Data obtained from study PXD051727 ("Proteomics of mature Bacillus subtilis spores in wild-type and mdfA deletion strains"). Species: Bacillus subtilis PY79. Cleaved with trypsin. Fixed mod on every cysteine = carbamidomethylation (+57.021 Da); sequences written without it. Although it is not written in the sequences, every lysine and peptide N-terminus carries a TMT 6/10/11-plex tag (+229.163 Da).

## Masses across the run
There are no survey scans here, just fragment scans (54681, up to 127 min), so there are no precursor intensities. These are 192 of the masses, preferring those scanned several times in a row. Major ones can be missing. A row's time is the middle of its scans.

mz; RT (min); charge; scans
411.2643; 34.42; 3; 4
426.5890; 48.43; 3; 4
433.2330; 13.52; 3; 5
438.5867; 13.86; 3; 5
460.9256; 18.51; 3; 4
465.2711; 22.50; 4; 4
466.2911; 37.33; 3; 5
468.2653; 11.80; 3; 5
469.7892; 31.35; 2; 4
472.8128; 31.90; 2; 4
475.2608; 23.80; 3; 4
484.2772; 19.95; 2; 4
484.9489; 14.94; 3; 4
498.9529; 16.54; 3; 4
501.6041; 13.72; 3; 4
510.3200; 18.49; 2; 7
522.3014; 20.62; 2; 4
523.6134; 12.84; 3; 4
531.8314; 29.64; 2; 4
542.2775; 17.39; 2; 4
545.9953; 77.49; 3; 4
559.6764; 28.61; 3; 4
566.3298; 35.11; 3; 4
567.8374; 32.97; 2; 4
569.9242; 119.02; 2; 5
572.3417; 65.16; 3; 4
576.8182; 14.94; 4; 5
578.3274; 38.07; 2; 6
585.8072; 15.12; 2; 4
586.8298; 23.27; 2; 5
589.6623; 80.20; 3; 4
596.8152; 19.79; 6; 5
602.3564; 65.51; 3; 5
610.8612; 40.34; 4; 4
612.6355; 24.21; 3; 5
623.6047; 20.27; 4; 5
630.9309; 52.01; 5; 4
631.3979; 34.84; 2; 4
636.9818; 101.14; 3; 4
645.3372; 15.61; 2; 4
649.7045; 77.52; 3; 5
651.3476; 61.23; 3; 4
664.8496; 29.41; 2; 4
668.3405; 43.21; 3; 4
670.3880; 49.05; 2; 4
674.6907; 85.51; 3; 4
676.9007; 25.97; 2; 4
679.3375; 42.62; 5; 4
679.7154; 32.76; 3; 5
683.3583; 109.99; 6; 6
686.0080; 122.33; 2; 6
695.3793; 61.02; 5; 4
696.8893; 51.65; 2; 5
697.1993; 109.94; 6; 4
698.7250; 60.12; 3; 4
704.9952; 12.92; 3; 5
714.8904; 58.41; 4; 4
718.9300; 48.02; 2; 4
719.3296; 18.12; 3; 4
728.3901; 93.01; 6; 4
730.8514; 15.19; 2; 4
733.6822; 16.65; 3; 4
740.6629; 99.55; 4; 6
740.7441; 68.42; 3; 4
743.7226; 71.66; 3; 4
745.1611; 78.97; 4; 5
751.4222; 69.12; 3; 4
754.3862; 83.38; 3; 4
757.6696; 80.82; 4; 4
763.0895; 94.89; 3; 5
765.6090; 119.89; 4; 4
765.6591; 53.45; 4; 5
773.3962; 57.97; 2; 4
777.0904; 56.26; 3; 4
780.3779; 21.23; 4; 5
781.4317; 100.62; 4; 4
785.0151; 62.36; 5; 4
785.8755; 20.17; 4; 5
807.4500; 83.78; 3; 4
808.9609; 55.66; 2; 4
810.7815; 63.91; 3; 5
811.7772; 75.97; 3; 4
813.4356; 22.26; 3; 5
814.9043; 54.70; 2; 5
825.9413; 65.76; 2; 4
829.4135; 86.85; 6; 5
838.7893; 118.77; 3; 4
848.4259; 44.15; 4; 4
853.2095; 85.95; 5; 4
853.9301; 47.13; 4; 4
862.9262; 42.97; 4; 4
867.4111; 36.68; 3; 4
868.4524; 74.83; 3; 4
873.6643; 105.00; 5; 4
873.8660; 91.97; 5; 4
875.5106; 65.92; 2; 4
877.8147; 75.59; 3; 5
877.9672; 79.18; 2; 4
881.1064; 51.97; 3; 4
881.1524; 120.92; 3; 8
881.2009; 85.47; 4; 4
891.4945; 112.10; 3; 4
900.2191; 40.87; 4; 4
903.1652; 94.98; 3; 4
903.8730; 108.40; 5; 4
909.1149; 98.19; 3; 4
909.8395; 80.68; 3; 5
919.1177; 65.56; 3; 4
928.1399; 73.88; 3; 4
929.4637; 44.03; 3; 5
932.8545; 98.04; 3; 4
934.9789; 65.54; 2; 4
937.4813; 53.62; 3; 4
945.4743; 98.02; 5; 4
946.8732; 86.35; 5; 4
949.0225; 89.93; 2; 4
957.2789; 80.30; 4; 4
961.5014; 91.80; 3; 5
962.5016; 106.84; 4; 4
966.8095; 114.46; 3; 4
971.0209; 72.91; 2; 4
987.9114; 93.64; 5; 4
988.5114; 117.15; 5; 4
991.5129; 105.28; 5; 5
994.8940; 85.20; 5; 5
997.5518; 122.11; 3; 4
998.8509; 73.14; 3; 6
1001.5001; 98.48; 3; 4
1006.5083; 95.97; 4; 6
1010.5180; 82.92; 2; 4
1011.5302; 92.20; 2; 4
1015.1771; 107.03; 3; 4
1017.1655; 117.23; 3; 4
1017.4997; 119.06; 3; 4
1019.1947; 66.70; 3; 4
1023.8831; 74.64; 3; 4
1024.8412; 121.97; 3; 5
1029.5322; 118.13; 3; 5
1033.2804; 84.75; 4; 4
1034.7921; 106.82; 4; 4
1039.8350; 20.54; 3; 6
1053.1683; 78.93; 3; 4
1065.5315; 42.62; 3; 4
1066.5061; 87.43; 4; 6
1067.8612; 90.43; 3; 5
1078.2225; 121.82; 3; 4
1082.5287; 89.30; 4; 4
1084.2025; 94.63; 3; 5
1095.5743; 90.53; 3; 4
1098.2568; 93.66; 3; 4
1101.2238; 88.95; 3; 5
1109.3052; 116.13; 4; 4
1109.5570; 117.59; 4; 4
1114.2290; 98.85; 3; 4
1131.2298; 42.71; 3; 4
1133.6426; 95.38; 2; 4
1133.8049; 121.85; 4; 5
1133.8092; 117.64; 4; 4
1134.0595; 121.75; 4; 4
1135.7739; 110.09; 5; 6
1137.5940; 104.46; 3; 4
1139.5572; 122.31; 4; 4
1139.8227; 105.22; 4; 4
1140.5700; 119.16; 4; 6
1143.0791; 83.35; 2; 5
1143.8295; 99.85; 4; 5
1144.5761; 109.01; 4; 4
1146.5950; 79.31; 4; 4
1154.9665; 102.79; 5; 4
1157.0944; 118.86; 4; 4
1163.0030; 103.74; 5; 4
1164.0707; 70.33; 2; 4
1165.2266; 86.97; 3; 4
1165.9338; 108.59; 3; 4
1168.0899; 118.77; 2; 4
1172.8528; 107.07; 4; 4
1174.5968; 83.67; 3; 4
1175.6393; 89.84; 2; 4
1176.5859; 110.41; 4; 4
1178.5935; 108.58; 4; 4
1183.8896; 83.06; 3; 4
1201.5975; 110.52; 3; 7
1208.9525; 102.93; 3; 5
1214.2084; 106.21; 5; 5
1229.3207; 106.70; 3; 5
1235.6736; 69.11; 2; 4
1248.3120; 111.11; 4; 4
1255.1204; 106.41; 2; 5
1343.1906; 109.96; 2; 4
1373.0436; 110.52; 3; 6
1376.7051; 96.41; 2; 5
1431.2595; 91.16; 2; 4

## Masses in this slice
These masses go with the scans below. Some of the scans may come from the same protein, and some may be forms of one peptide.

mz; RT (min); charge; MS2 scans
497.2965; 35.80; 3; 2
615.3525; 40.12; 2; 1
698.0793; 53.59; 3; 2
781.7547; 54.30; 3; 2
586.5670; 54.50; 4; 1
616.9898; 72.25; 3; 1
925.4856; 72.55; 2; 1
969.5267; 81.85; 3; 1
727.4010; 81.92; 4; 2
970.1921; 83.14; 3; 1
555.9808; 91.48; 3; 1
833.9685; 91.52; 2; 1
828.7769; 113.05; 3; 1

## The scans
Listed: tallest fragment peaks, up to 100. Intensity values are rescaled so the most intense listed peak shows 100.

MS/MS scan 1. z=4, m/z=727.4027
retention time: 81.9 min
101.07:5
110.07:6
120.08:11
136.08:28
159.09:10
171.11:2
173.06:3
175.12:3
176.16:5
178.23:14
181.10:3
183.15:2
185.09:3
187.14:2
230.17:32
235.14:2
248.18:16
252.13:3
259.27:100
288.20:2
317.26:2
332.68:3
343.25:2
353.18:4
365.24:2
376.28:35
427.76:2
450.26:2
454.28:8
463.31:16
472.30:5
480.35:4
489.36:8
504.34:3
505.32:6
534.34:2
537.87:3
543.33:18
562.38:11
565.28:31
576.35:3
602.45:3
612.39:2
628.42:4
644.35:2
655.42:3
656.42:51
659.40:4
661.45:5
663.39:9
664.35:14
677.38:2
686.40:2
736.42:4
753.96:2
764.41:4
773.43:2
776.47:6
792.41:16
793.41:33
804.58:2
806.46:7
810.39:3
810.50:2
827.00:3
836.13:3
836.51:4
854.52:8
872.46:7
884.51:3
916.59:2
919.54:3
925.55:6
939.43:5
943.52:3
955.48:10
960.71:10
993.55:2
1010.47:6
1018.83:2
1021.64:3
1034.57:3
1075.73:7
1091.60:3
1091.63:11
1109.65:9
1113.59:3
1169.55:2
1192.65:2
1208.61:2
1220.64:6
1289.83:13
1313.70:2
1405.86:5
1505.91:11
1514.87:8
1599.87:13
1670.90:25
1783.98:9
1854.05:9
Interpreted peaks: 376.28 = y1 +K | 489.36 = y2 +I | 602.45 = y3 +L | 480.35 = y4++ +K | 537.87 = y5++ +D | 450.26 = b2 +GY | 565.28 = b3 +D | 664.35 = b4 +V | 792.41 = b5 +Q | 955.48 = b6 +Y | 764.41 = a5 | 101.07 = immonium Q | 120.08 = immonium F | 136.08 = immonium Y | 230.17 = tag ion
Candidate: GYDVQYVSNFTDVDDKLIK (99%)

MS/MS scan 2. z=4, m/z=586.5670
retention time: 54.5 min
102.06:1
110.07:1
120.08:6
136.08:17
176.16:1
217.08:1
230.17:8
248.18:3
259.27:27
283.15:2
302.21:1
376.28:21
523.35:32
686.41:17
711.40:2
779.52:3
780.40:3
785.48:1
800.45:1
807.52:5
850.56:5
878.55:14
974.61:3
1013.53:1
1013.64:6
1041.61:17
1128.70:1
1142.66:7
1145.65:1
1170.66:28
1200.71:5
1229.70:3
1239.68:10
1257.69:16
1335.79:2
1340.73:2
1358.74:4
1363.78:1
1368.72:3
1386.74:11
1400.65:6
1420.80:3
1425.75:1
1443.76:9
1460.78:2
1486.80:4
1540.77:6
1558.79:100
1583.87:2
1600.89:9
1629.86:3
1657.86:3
Interpreted peaks: 376.28 = y1 +K | 523.35 = y2 +F | 686.41 = y3 +Y | 785.48 = y4 +V | 807.52 = b3 +KGY | 878.55 = b4 +A | 1041.61 = b5 +Y | 1170.66 = b6 +E | 1257.69 = b7 +S | 1386.74 = b8 +E | 1443.76 = b9 +G | 1558.79 = b10 +D | 1657.86 = b11 +V | 1239.68 = b7-H2O | 1368.72 = b8-H2O | 1425.75 = b9-H2O | 1540.77 = b10-H2O | 779.52 = a3 | 850.56 = a4 | 1142.66 = a6 | 1229.70 = a7 | 1358.74 = a8 | 1629.86 = a11 | 217.08 = int(ES) | 102.06 = immonium E | 120.08 = immonium F | 136.08 = immonium Y | 230.17 = tag ion
Candidate: KGYAYESEGDVYFK (99%)

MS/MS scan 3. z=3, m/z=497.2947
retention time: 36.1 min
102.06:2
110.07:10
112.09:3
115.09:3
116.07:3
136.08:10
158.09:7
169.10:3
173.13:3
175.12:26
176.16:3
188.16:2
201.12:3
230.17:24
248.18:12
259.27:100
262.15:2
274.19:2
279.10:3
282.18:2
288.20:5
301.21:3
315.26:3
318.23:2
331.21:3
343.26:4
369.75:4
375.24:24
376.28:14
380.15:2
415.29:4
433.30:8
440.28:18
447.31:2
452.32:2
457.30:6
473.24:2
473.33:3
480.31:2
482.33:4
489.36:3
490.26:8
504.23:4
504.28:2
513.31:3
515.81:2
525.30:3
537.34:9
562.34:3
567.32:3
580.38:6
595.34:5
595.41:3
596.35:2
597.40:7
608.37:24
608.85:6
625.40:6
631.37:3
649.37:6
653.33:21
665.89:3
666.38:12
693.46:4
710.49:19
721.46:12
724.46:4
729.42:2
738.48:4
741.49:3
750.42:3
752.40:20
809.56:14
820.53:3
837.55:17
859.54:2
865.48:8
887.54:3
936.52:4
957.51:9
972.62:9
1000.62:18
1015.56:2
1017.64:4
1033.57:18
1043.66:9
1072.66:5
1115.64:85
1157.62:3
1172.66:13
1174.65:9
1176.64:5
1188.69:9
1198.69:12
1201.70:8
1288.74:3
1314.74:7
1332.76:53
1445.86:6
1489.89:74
Interpreted peaks: 175.12 = y1 +R | 274.19 = y2 +V | 375.24 = y3 +T | 490.26 = y4 +D | 653.33 = y5 +Y | 752.40 = y6 +V | 865.48 = y7 +I | 936.52 = y8 +A | 1033.57 = y9 +P | 595.34 = y10++ +R | 301.21 = b1 +A | 625.40 = b4 +RPA | 738.48 = b5 +I | 369.75 = b5++ | 837.55 = b6 +V | 1000.62 = b7 +Y | 1115.64 = b8 +D | 608.85 = b9++ +T | 158.09 = y1-NH3 | 473.24 = y4-NH3 | 1015.56 = y9-H2O | 1172.66 = y10-NH3 | 440.28 = b2-NH3 | 537.34 = b3-NH3 | 608.37 = b4-NH3 | 721.46 = b5-NH3 | 820.53 = b6-NH3 | 1198.69 = b9-H2O | 649.37 = b10-H2O++ | 597.40 = a4 | 710.49 = a5 | 809.56 = a6 | 972.62 = a7 | 169.10 = int(PA) | 173.13 = int(TV-CO) | 201.12 = int(TV) | 279.10 = int(YD) | 282.18 = int(PAI) | 380.15 = int(YDT) | 112.09 = immonium R-NH3 | 136.08 = immonium Y | 230.17 = tag ion
Candidate: ARPAIVYDTVR (99%)

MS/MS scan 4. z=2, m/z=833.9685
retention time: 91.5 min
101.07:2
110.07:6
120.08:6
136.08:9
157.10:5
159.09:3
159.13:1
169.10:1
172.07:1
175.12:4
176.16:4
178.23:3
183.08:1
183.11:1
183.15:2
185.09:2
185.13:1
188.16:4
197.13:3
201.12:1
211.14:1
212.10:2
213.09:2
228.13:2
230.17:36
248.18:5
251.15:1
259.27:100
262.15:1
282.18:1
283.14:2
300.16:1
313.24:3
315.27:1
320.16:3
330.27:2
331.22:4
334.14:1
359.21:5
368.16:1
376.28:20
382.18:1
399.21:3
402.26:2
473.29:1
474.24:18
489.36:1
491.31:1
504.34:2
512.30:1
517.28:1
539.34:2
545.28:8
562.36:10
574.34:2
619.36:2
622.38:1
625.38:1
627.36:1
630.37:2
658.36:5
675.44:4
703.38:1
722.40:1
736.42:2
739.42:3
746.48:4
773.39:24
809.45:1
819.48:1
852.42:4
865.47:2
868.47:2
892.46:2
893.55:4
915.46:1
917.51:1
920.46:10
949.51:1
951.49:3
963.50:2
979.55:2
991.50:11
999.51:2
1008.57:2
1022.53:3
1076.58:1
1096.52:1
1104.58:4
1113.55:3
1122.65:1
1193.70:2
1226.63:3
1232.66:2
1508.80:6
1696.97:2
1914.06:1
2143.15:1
Interpreted peaks: 376.28 = y1 +K | 562.36 = y2 +W | 675.44 = y3 +L | 746.48 = y4 +A | 893.55 = y5 +F | 1008.57 = y6 +D | 359.21 = b1 +E | 474.24 = b2 +D | 545.28 = b3 +A | 658.36 = b4 +L | 773.39 = b5 +D | 920.46 = b6 +F | 991.50 = b7 +A | 1104.58 = b8 +L | 331.22 = a1 | 517.28 = a3 | 630.37 = a4 | 892.46 = a6 | 963.50 = a7 | 1076.58 = a8 | 300.16 = int(DAL) | 334.14 = int(DFA) | 120.08 = immonium F | 159.09 = immonium W | 230.17 = tag ion
Candidate: EDALDFALWK via the M+1 peak (99%)

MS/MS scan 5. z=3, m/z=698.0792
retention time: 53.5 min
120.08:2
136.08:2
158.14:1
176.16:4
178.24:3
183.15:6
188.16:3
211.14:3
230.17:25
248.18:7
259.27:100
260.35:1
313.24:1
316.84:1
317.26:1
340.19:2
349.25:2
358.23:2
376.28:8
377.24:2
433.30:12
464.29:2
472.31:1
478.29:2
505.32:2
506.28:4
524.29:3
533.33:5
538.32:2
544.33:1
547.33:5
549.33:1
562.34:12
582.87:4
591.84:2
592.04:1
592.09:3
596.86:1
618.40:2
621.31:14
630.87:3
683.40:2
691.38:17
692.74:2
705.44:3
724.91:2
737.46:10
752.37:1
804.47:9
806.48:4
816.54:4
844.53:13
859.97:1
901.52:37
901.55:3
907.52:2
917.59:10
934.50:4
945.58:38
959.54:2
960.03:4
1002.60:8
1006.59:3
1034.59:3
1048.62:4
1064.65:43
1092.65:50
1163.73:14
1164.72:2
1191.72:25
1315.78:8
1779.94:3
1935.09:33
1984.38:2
Interpreted peaks: 376.28 = y1 +K | 433.30 = y2 +G | 562.34 = y3 +E | 691.38 = y4 +E | 804.47 = y5 +L | 901.52 = y6 +P | 358.23 = b1 +Q | 844.53 = b3 +KE | 945.58 = b4 +T | 1092.65 = b5 +F | 1191.72 = b6 +V | 544.33 = y3-H2O | 349.25 = b2-H2O++ | 464.29 = b4-H2O++ | 816.54 = a3 | 917.59 = a4 | 1064.65 = a5 | 340.19 = int(PLE) | 120.08 = immonium F | 230.17 = tag ion
Candidate: QKETFVPLEEGK (99%)

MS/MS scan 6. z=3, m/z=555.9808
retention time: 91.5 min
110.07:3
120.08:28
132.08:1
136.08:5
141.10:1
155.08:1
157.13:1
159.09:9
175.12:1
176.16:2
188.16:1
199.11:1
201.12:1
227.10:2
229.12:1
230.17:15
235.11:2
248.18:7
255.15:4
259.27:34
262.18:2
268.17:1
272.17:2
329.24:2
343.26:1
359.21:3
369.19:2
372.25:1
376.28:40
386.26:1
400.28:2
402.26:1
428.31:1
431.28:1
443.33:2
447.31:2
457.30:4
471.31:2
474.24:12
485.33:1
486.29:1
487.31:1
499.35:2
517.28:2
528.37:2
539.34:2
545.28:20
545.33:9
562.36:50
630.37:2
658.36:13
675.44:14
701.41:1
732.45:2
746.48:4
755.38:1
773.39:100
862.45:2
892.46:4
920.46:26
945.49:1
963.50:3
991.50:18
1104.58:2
Interpreted peaks: 376.28 = y1 +K | 562.36 = y2 +W | 675.44 = y3 +L | 746.48 = y4 +A | 359.21 = b1 +E | 474.24 = b2 +D | 545.28 = b3 +A | 658.36 = b4 +L | 773.39 = b5 +D | 920.46 = b6 +F | 991.50 = b7 +A | 1104.58 = b8 +L | 545.33 = y2-NH3 | 755.38 = b5-H2O | 517.28 = a3 | 630.37 = a4 | 892.46 = a6 | 963.50 = a7 | 201.12 = int(LD-CO) | 229.12 = int(LD) | 120.08 = immonium F | 159.09 = immonium W | 230.17 = tag ion
Candidate: EDALDFALWK (99%)

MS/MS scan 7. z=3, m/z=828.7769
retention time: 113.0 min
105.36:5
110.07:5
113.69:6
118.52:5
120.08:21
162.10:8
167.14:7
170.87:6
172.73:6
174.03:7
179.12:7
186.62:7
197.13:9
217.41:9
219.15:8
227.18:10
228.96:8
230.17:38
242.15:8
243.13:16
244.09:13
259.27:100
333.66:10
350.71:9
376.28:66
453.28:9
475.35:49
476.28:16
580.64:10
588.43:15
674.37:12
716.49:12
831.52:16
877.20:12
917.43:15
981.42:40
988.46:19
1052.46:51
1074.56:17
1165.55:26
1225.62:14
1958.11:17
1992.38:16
Interpreted peaks: 376.28 = y1 +K | 475.35 = y2 +V | 588.43 = y3 +L | 716.49 = y4 +Q | 831.52 = y5 +D | 476.28 = b2 +VM[+15.9949] | 981.42 = b6 | 1052.46 = b7 +A | 1165.55 = b8 +I | 917.43 = b6-CH4SO | 988.46 = b7-CH4SO | 227.18 = int(II) | 242.15 = int(QL) | 243.13 = int(IE) | 244.09 = int(EN) | 120.08 = immonium F | 230.17 = tag ion
Candidate: VM[+15.9949]ENM[+15.9949]DAIIEFVDQLVK (99%)

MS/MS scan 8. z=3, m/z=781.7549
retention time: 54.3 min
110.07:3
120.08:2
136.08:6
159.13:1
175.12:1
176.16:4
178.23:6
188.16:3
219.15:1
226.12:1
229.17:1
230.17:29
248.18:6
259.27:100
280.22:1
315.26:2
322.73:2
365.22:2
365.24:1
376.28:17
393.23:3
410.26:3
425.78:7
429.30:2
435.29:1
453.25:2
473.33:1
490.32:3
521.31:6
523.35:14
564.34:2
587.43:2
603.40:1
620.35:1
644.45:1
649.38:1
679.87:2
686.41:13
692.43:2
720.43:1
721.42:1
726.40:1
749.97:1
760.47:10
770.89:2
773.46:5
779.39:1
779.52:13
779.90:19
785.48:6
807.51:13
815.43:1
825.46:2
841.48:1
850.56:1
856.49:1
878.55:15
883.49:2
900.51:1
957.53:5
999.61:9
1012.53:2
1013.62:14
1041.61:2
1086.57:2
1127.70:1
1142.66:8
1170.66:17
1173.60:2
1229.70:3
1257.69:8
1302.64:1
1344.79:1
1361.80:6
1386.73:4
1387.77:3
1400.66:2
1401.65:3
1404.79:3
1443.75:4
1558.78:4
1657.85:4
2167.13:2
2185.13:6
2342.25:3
The same neutral mass as scan 2, in a different charge state and at about the same time. Recurring here: that scan's b8, b9, b10, b11, y1, y2, y3 and y4.
Interpreted peaks: 376.28 = y1 +K | 523.35 = y2 +F | 686.41 = y3 +Y | 785.48 = y4 +V | 900.51 = y5 +D | 957.53 = y6 +G | 1086.57 = y7 +E | 1173.60 = y8 +S | 1302.64 = y9 +E | 587.43 = b1 +K | 644.45 = b2 +G | 322.73 = b2++ | 807.51 = b3 +Y | 878.55 = b4 +A | 1041.61 = b5 +Y | 521.31 = b5++ | 1170.66 = b6 +E | 1257.69 = b7 +S | 1386.73 = b8 +E | 1443.75 = b9 +G | 1558.78 = b10 +D | 779.90 = b10++ | 1657.85 = b11 +V | 620.35 = b7-H2O++ | 770.89 = b10-H2O++ | 779.52 = a3 | 850.56 = a4 | 1013.62 = a5 | 1142.66 = a6 | 1229.70 = a7 | 120.08 = immonium F | 136.08 = immonium Y | 230.17 = tag ion
Candidate: KGYAYESEGDVYFK (99%)

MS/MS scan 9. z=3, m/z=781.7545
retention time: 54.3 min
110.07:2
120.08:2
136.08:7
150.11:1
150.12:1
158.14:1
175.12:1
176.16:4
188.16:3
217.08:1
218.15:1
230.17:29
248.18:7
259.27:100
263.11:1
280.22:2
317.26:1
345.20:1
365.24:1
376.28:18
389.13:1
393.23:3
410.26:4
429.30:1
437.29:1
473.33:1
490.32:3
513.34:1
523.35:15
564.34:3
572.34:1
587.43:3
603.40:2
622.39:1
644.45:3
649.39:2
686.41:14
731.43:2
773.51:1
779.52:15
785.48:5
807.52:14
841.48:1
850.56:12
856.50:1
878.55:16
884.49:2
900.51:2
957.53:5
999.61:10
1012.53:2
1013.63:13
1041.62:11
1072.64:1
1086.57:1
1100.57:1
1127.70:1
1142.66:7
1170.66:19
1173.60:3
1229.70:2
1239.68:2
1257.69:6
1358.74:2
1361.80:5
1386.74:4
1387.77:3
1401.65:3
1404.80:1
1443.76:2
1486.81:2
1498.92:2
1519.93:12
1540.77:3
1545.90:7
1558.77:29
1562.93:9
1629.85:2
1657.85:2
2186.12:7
The same precursor as scan 8 and at about the same time. Recurring here: that scan's y1, y2, y3, y4, y5, y6, y7 and y8.
Interpreted peaks: 376.28 = y1 +K | 523.35 = y2 +F | 686.41 = y3 +Y | 785.48 = y4 +V | 900.51 = y5 +D | 957.53 = y6 +G | 1086.57 = y7 +E | 1173.60 = y8 +S | 587.43 = b1 +K | 644.45 = b2 +G | 807.52 = b3 +Y | 878.55 = b4 +A | 1041.62 = b5 +Y | 1170.66 = b6 +E | 1257.69 = b7 +S | 1386.74 = b8 +E | 1443.76 = b9 +G | 1558.77 = b10 +D | 1657.85 = b11 +V | 1239.68 = b7-H2O | 1540.77 = b10-H2O | 779.52 = a3 | 850.56 = a4 | 1013.63 = a5 | 1142.66 = a6 | 1229.70 = a7 | 1358.74 = a8 | 1629.85 = a11 | 217.08 = int(ES) | 389.13 = int(SEGD) | 120.08 = immonium F | 136.08 = immonium Y | 230.17 = tag ion
Candidate: KGYAYESEGDVYFK (99%)

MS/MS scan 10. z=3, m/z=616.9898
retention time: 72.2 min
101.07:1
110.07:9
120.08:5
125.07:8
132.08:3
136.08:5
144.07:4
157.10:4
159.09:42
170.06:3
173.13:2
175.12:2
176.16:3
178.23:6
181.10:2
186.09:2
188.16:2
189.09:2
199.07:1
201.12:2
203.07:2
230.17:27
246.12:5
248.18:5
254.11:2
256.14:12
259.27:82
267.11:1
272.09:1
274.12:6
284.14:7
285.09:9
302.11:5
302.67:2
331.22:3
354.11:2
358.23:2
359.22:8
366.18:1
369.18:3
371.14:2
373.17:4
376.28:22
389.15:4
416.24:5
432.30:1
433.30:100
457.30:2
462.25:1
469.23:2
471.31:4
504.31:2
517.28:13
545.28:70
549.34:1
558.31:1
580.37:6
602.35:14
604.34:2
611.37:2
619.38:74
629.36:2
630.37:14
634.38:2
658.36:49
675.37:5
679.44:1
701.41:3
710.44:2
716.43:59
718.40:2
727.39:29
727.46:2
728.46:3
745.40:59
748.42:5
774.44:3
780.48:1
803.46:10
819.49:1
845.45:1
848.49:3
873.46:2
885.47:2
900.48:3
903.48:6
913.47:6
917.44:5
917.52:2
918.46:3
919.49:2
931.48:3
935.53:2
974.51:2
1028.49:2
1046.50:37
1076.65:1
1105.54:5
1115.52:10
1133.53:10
Interpreted peaks: 376.28 = y1 +K | 433.30 = y2 +G | 619.38 = y3 +W | 716.43 = y4 +P | 803.46 = y5 +S | 359.22 = b1 +E | 416.24 = b2 +G | 545.28 = b3 +E | 658.36 = b4 +I | 745.40 = b5 +S | 931.48 = b6 +W | 1046.50 = b7 +D | 1133.53 = b8 +S | 602.35 = y3-NH3 | 900.48 = y6-H2O | 727.39 = b5-H2O | 913.47 = b6-H2O | 1028.49 = b7-H2O | 1115.52 = b8-H2O | 331.22 = a1 | 517.28 = a3 | 630.37 = a4 | 903.48 = a6 | 1105.54 = a8 | 173.13 = int(IS-CO) | 201.12 = int(IS) | 203.07 = int(DS) | 246.12 = int(SW-CO) | 256.14 = int(PW-CO) | 274.12 = int(SW) | 284.14 = int(PW) | 302.11 = int(WD) | 371.14 = int(SWD-H2O) | 389.15 = int(SWD) | 159.09 = immonium W | 230.17 = tag ion
Candidate: EGEISWDSPWGK (99%)

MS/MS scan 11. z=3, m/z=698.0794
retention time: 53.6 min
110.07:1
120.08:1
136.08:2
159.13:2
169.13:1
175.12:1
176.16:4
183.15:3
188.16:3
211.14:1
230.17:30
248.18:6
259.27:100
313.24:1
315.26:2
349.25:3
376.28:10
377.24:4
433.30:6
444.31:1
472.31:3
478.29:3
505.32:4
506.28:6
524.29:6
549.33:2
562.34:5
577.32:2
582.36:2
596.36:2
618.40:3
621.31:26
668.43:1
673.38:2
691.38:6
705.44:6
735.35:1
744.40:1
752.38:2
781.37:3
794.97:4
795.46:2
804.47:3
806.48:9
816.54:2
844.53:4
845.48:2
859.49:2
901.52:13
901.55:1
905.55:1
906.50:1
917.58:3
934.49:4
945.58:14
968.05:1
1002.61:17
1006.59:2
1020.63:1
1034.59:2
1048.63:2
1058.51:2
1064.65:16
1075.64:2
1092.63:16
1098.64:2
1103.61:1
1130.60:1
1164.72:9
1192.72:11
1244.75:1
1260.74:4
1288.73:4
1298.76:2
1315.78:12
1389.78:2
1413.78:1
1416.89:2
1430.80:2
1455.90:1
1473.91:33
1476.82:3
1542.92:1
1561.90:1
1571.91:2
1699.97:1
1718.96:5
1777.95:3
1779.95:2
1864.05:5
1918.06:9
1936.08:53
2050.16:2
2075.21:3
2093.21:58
The same precursor as scan 5 and at about the same time. The peaks in common include that scan's b3, b4, y1, y2, y3, y4, y5 and y6.
Interpreted peaks: 376.28 = y1 +K | 433.30 = y2 +G | 562.34 = y3 +E | 691.38 = y4 +E | 804.47 = y5 +L | 901.52 = y6 +P | 844.53 = b3 +QKE | 945.58 = b4 +T | 596.36 = b6++ +FV | 673.38 = y4-H2O | 859.49 = y11-NH3++ | 349.25 = b2-H2O++ | 816.54 = a3 | 917.58 = a4 | 120.08 = immonium F | 230.17 = tag ion
Candidate: QKETFVPLEEGK (90%)

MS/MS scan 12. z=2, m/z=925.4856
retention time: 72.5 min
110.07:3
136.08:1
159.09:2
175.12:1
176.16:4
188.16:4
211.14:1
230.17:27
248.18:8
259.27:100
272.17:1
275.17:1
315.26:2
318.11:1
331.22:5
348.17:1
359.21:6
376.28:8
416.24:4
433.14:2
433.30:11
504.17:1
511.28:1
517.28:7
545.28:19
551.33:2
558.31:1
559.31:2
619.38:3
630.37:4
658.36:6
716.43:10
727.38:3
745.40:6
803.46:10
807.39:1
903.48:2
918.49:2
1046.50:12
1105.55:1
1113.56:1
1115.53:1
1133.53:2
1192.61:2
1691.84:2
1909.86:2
Interpreted peaks: 376.28 = y1 +K | 433.30 = y2 +G | 619.38 = y3 +W | 716.43 = y4 +P | 803.46 = y5 +S | 918.49 = y6 +D | 359.21 = b1 +E | 416.24 = b2 +G | 545.28 = b3 +E | 658.36 = b4 +I | 745.40 = b5 +S | 1046.50 = b7 +WD | 1133.53 = b8 +S | 727.38 = b5-H2O | 1115.53 = b8-H2O | 331.22 = a1 | 517.28 = a3 | 630.37 = a4 | 159.09 = immonium W | 230.17 = tag ion
Candidate: EGEISWDSPWGK via the M+1 peak (99%)

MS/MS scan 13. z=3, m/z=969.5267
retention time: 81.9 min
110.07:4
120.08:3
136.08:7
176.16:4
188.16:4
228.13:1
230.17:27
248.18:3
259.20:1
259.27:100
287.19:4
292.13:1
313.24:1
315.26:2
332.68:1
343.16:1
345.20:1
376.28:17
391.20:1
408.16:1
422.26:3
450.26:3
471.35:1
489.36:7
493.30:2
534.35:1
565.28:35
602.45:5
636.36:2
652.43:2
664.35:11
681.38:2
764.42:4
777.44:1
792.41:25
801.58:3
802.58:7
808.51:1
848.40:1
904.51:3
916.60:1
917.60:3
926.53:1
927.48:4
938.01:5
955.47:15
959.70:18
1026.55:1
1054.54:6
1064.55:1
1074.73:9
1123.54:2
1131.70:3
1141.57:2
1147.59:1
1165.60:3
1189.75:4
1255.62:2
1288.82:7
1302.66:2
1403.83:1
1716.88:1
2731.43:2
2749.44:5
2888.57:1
The same neutral mass as scan 1, in a different charge state and at about the same time. The peaks in common include that scan's b2, b3, b4, b5, b6, y1, y2 and y3.
Interpreted peaks: 376.28 = y1 +K | 489.36 = y2 +I | 602.45 = y3 +L | 959.70 = y4 +K | 1074.73 = y5 +D | 1189.75 = y6 +D | 1288.82 = y7 +V | 287.19 = b1 +G | 450.26 = b2 +Y | 565.28 = b3 +D | 664.35 = b4 +V | 792.41 = b5 +Q | 955.47 = b6 +Y | 1054.54 = b7 +V | 1141.57 = b8 +S | 1255.62 = b9 +N | 471.35 = y2-H2O | 259.20 = a1 | 422.26 = a2 | 636.36 = a4 | 764.42 = a5 | 927.48 = a6 | 1026.55 = a7 | 228.13 = int(VQ) | 292.13 = int(QY) | 343.16 = int(DVQ) | 391.20 = int(VQY) | 120.08 = immonium F | 136.08 = immonium Y | 230.17 = tag ion
Candidate: GYDVQYVSNFTDVDDKLIK (99%)

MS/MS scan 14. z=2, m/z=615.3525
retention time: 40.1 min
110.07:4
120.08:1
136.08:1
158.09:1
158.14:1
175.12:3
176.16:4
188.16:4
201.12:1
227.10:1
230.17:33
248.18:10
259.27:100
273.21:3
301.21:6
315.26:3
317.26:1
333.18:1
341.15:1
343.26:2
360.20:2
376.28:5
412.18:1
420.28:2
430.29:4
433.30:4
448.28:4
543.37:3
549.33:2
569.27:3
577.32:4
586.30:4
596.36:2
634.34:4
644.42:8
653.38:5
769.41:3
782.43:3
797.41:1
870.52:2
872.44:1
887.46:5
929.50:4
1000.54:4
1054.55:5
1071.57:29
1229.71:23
Interpreted peaks: 376.28 = y1 +K | 433.30 = y2 +G | 596.36 = y3 +Y | 653.38 = y4 +G | 782.43 = y5 +E | 929.50 = y6 +F | 301.21 = b1 +A | 448.28 = b2 +F | 577.32 = b3 +E | 634.34 = b4 +G | 797.41 = b5 +Y | 273.21 = a1 | 420.28 = a2 | 549.33 = a3 | 769.41 = a5 | 120.08 = immonium F | 136.08 = immonium Y | 230.17 = tag ion
Candidate: AFEGYGK (99%)

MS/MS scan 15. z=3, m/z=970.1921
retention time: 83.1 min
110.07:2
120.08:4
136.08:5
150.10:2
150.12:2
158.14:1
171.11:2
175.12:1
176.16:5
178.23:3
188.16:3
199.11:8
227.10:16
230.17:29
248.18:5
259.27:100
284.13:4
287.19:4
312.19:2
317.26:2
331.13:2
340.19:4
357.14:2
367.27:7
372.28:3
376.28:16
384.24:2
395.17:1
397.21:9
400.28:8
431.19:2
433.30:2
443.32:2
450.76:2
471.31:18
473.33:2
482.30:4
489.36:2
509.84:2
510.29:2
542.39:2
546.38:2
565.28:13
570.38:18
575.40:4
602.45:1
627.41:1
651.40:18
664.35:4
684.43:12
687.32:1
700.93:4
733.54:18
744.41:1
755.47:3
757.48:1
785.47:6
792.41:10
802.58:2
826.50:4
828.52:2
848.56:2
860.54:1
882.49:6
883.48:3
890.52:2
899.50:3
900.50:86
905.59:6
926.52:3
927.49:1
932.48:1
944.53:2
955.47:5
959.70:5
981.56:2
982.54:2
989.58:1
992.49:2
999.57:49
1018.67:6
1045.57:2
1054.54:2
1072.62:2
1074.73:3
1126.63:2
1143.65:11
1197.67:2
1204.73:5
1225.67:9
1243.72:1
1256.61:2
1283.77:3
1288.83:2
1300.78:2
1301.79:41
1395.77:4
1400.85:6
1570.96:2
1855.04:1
Interpreted peaks: 376.28 = y1 +K | 489.36 = y2 +I | 602.45 = y3 +L | 959.70 = y4 +K | 1074.73 = y5 +D | 1288.83 = y7 +VD | 287.19 = b1 +G | 565.28 = b3 +YD | 664.35 = b4 +V | 792.41 = b5 +Q | 955.47 = b6 +Y | 1054.54 = b7 +V | 1256.61 = b9 +SN[+0.9840] | 120.08 = immonium F | 136.08 = immonium Y | 230.17 = tag ion
Candidate: GYDVQYVSN[+0.9840]FTDVDDKLIK via the M+1 peak (90%)

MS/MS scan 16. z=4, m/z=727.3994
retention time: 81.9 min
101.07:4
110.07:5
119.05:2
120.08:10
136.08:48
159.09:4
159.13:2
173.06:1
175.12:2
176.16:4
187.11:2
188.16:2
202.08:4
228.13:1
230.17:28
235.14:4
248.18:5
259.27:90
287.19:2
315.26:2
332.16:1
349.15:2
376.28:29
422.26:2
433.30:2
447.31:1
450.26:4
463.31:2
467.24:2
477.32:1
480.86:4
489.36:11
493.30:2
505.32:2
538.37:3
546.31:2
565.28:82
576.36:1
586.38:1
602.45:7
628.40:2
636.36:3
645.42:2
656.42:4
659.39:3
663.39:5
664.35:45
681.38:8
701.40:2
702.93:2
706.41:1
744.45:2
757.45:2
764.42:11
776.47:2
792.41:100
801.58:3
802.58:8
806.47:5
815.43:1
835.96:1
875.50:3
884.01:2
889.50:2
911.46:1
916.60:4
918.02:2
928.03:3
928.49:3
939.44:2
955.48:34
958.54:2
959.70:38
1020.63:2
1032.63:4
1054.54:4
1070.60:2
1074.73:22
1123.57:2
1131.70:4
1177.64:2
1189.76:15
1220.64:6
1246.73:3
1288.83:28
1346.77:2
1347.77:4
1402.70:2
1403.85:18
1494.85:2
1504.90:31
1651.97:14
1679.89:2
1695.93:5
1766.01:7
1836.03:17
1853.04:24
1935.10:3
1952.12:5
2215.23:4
Same neutral mass as scan 13, at another charge and at about the same time. Recurring here: scan 13's b7, y1, y2, y3, y4, y5, y6 and y7.
Interpreted peaks: 376.28 = y1 +K | 489.36 = y2 +I | 602.45 = y3 +L | 959.70 = y4 +K | 1074.73 = y5 +D | 1189.76 = y6 +D | 1288.83 = y7 +V | 1403.85 = y8 +D | 1504.90 = y9 +T | 1651.97 = y10 +F | 1766.01 = y11 +N | 1853.04 = y12 +S | 1952.12 = y13 +V | 287.19 = b1 +G | 450.26 = b2 +Y | 565.28 = b3 +D | 664.35 = b4 +V | 792.41 = b5 +Q | 955.48 = b6 +Y | 1054.54 = b7 +V | 586.38 = y6-H2O++ | 1836.03 = y12-NH3 | 918.02 = y12-H2O++ | 1935.10 = y13-NH3 | 1123.57 = b8-H2O | 422.26 = a2 | 636.36 = a4 | 764.42 = a5 | 187.11 = int(VS) | 202.08 = int(SN) | 228.13 = int(VQ) | 349.15 = int(SNF) | 701.40 = int(DDKL) | 101.07 = immonium Q | 120.08 = immonium F | 136.08 = immonium Y | 230.17 = tag ion
Candidate: GYDVQYVSNFTDVDDKLIK (99%)

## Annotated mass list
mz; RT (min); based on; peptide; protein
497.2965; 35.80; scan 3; ARPAIVYDTVR; cysS
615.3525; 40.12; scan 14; AFEGYGK; cysS
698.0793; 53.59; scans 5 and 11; QKETFVPLEEGK; cysS
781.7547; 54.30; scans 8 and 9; KGYAYESEGDVYFK; cysS
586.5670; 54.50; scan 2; KGYAYESEGDVYFK; cysS
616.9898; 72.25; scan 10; EGEISWDSPWGK; cysS
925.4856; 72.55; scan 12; EGEISWDSPWGK via the M+1 peak; cysS
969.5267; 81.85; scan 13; GYDVQYVSNFTDVDDKLIK; cysS
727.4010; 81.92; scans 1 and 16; GYDVQYVSNFTDVDDKLIK; cysS
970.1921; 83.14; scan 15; GYDVQYVSN[+0.9840]FTDVDDKLIK via the M+1 peak; cysS
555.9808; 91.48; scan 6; EDALDFALWK; cysS
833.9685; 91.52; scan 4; EDALDFALWK via the M+1 peak; cysS
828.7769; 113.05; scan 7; VM[+15.9949]ENM[+15.9949]DAIIEFVDQLVK; cysS

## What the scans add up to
- Scans 1, 2, 3, 4, 5, 6, 7, 8, 9, 10, 11, 12, 13, 14, 15 and 16: 8 peptides of Cysteine--tRNA ligase (cysS, Q06752). These scans cover residues 12-23, 42-52, 59-77, 115-145, 148-154, 176-185 and 189-200 of its 466 residues.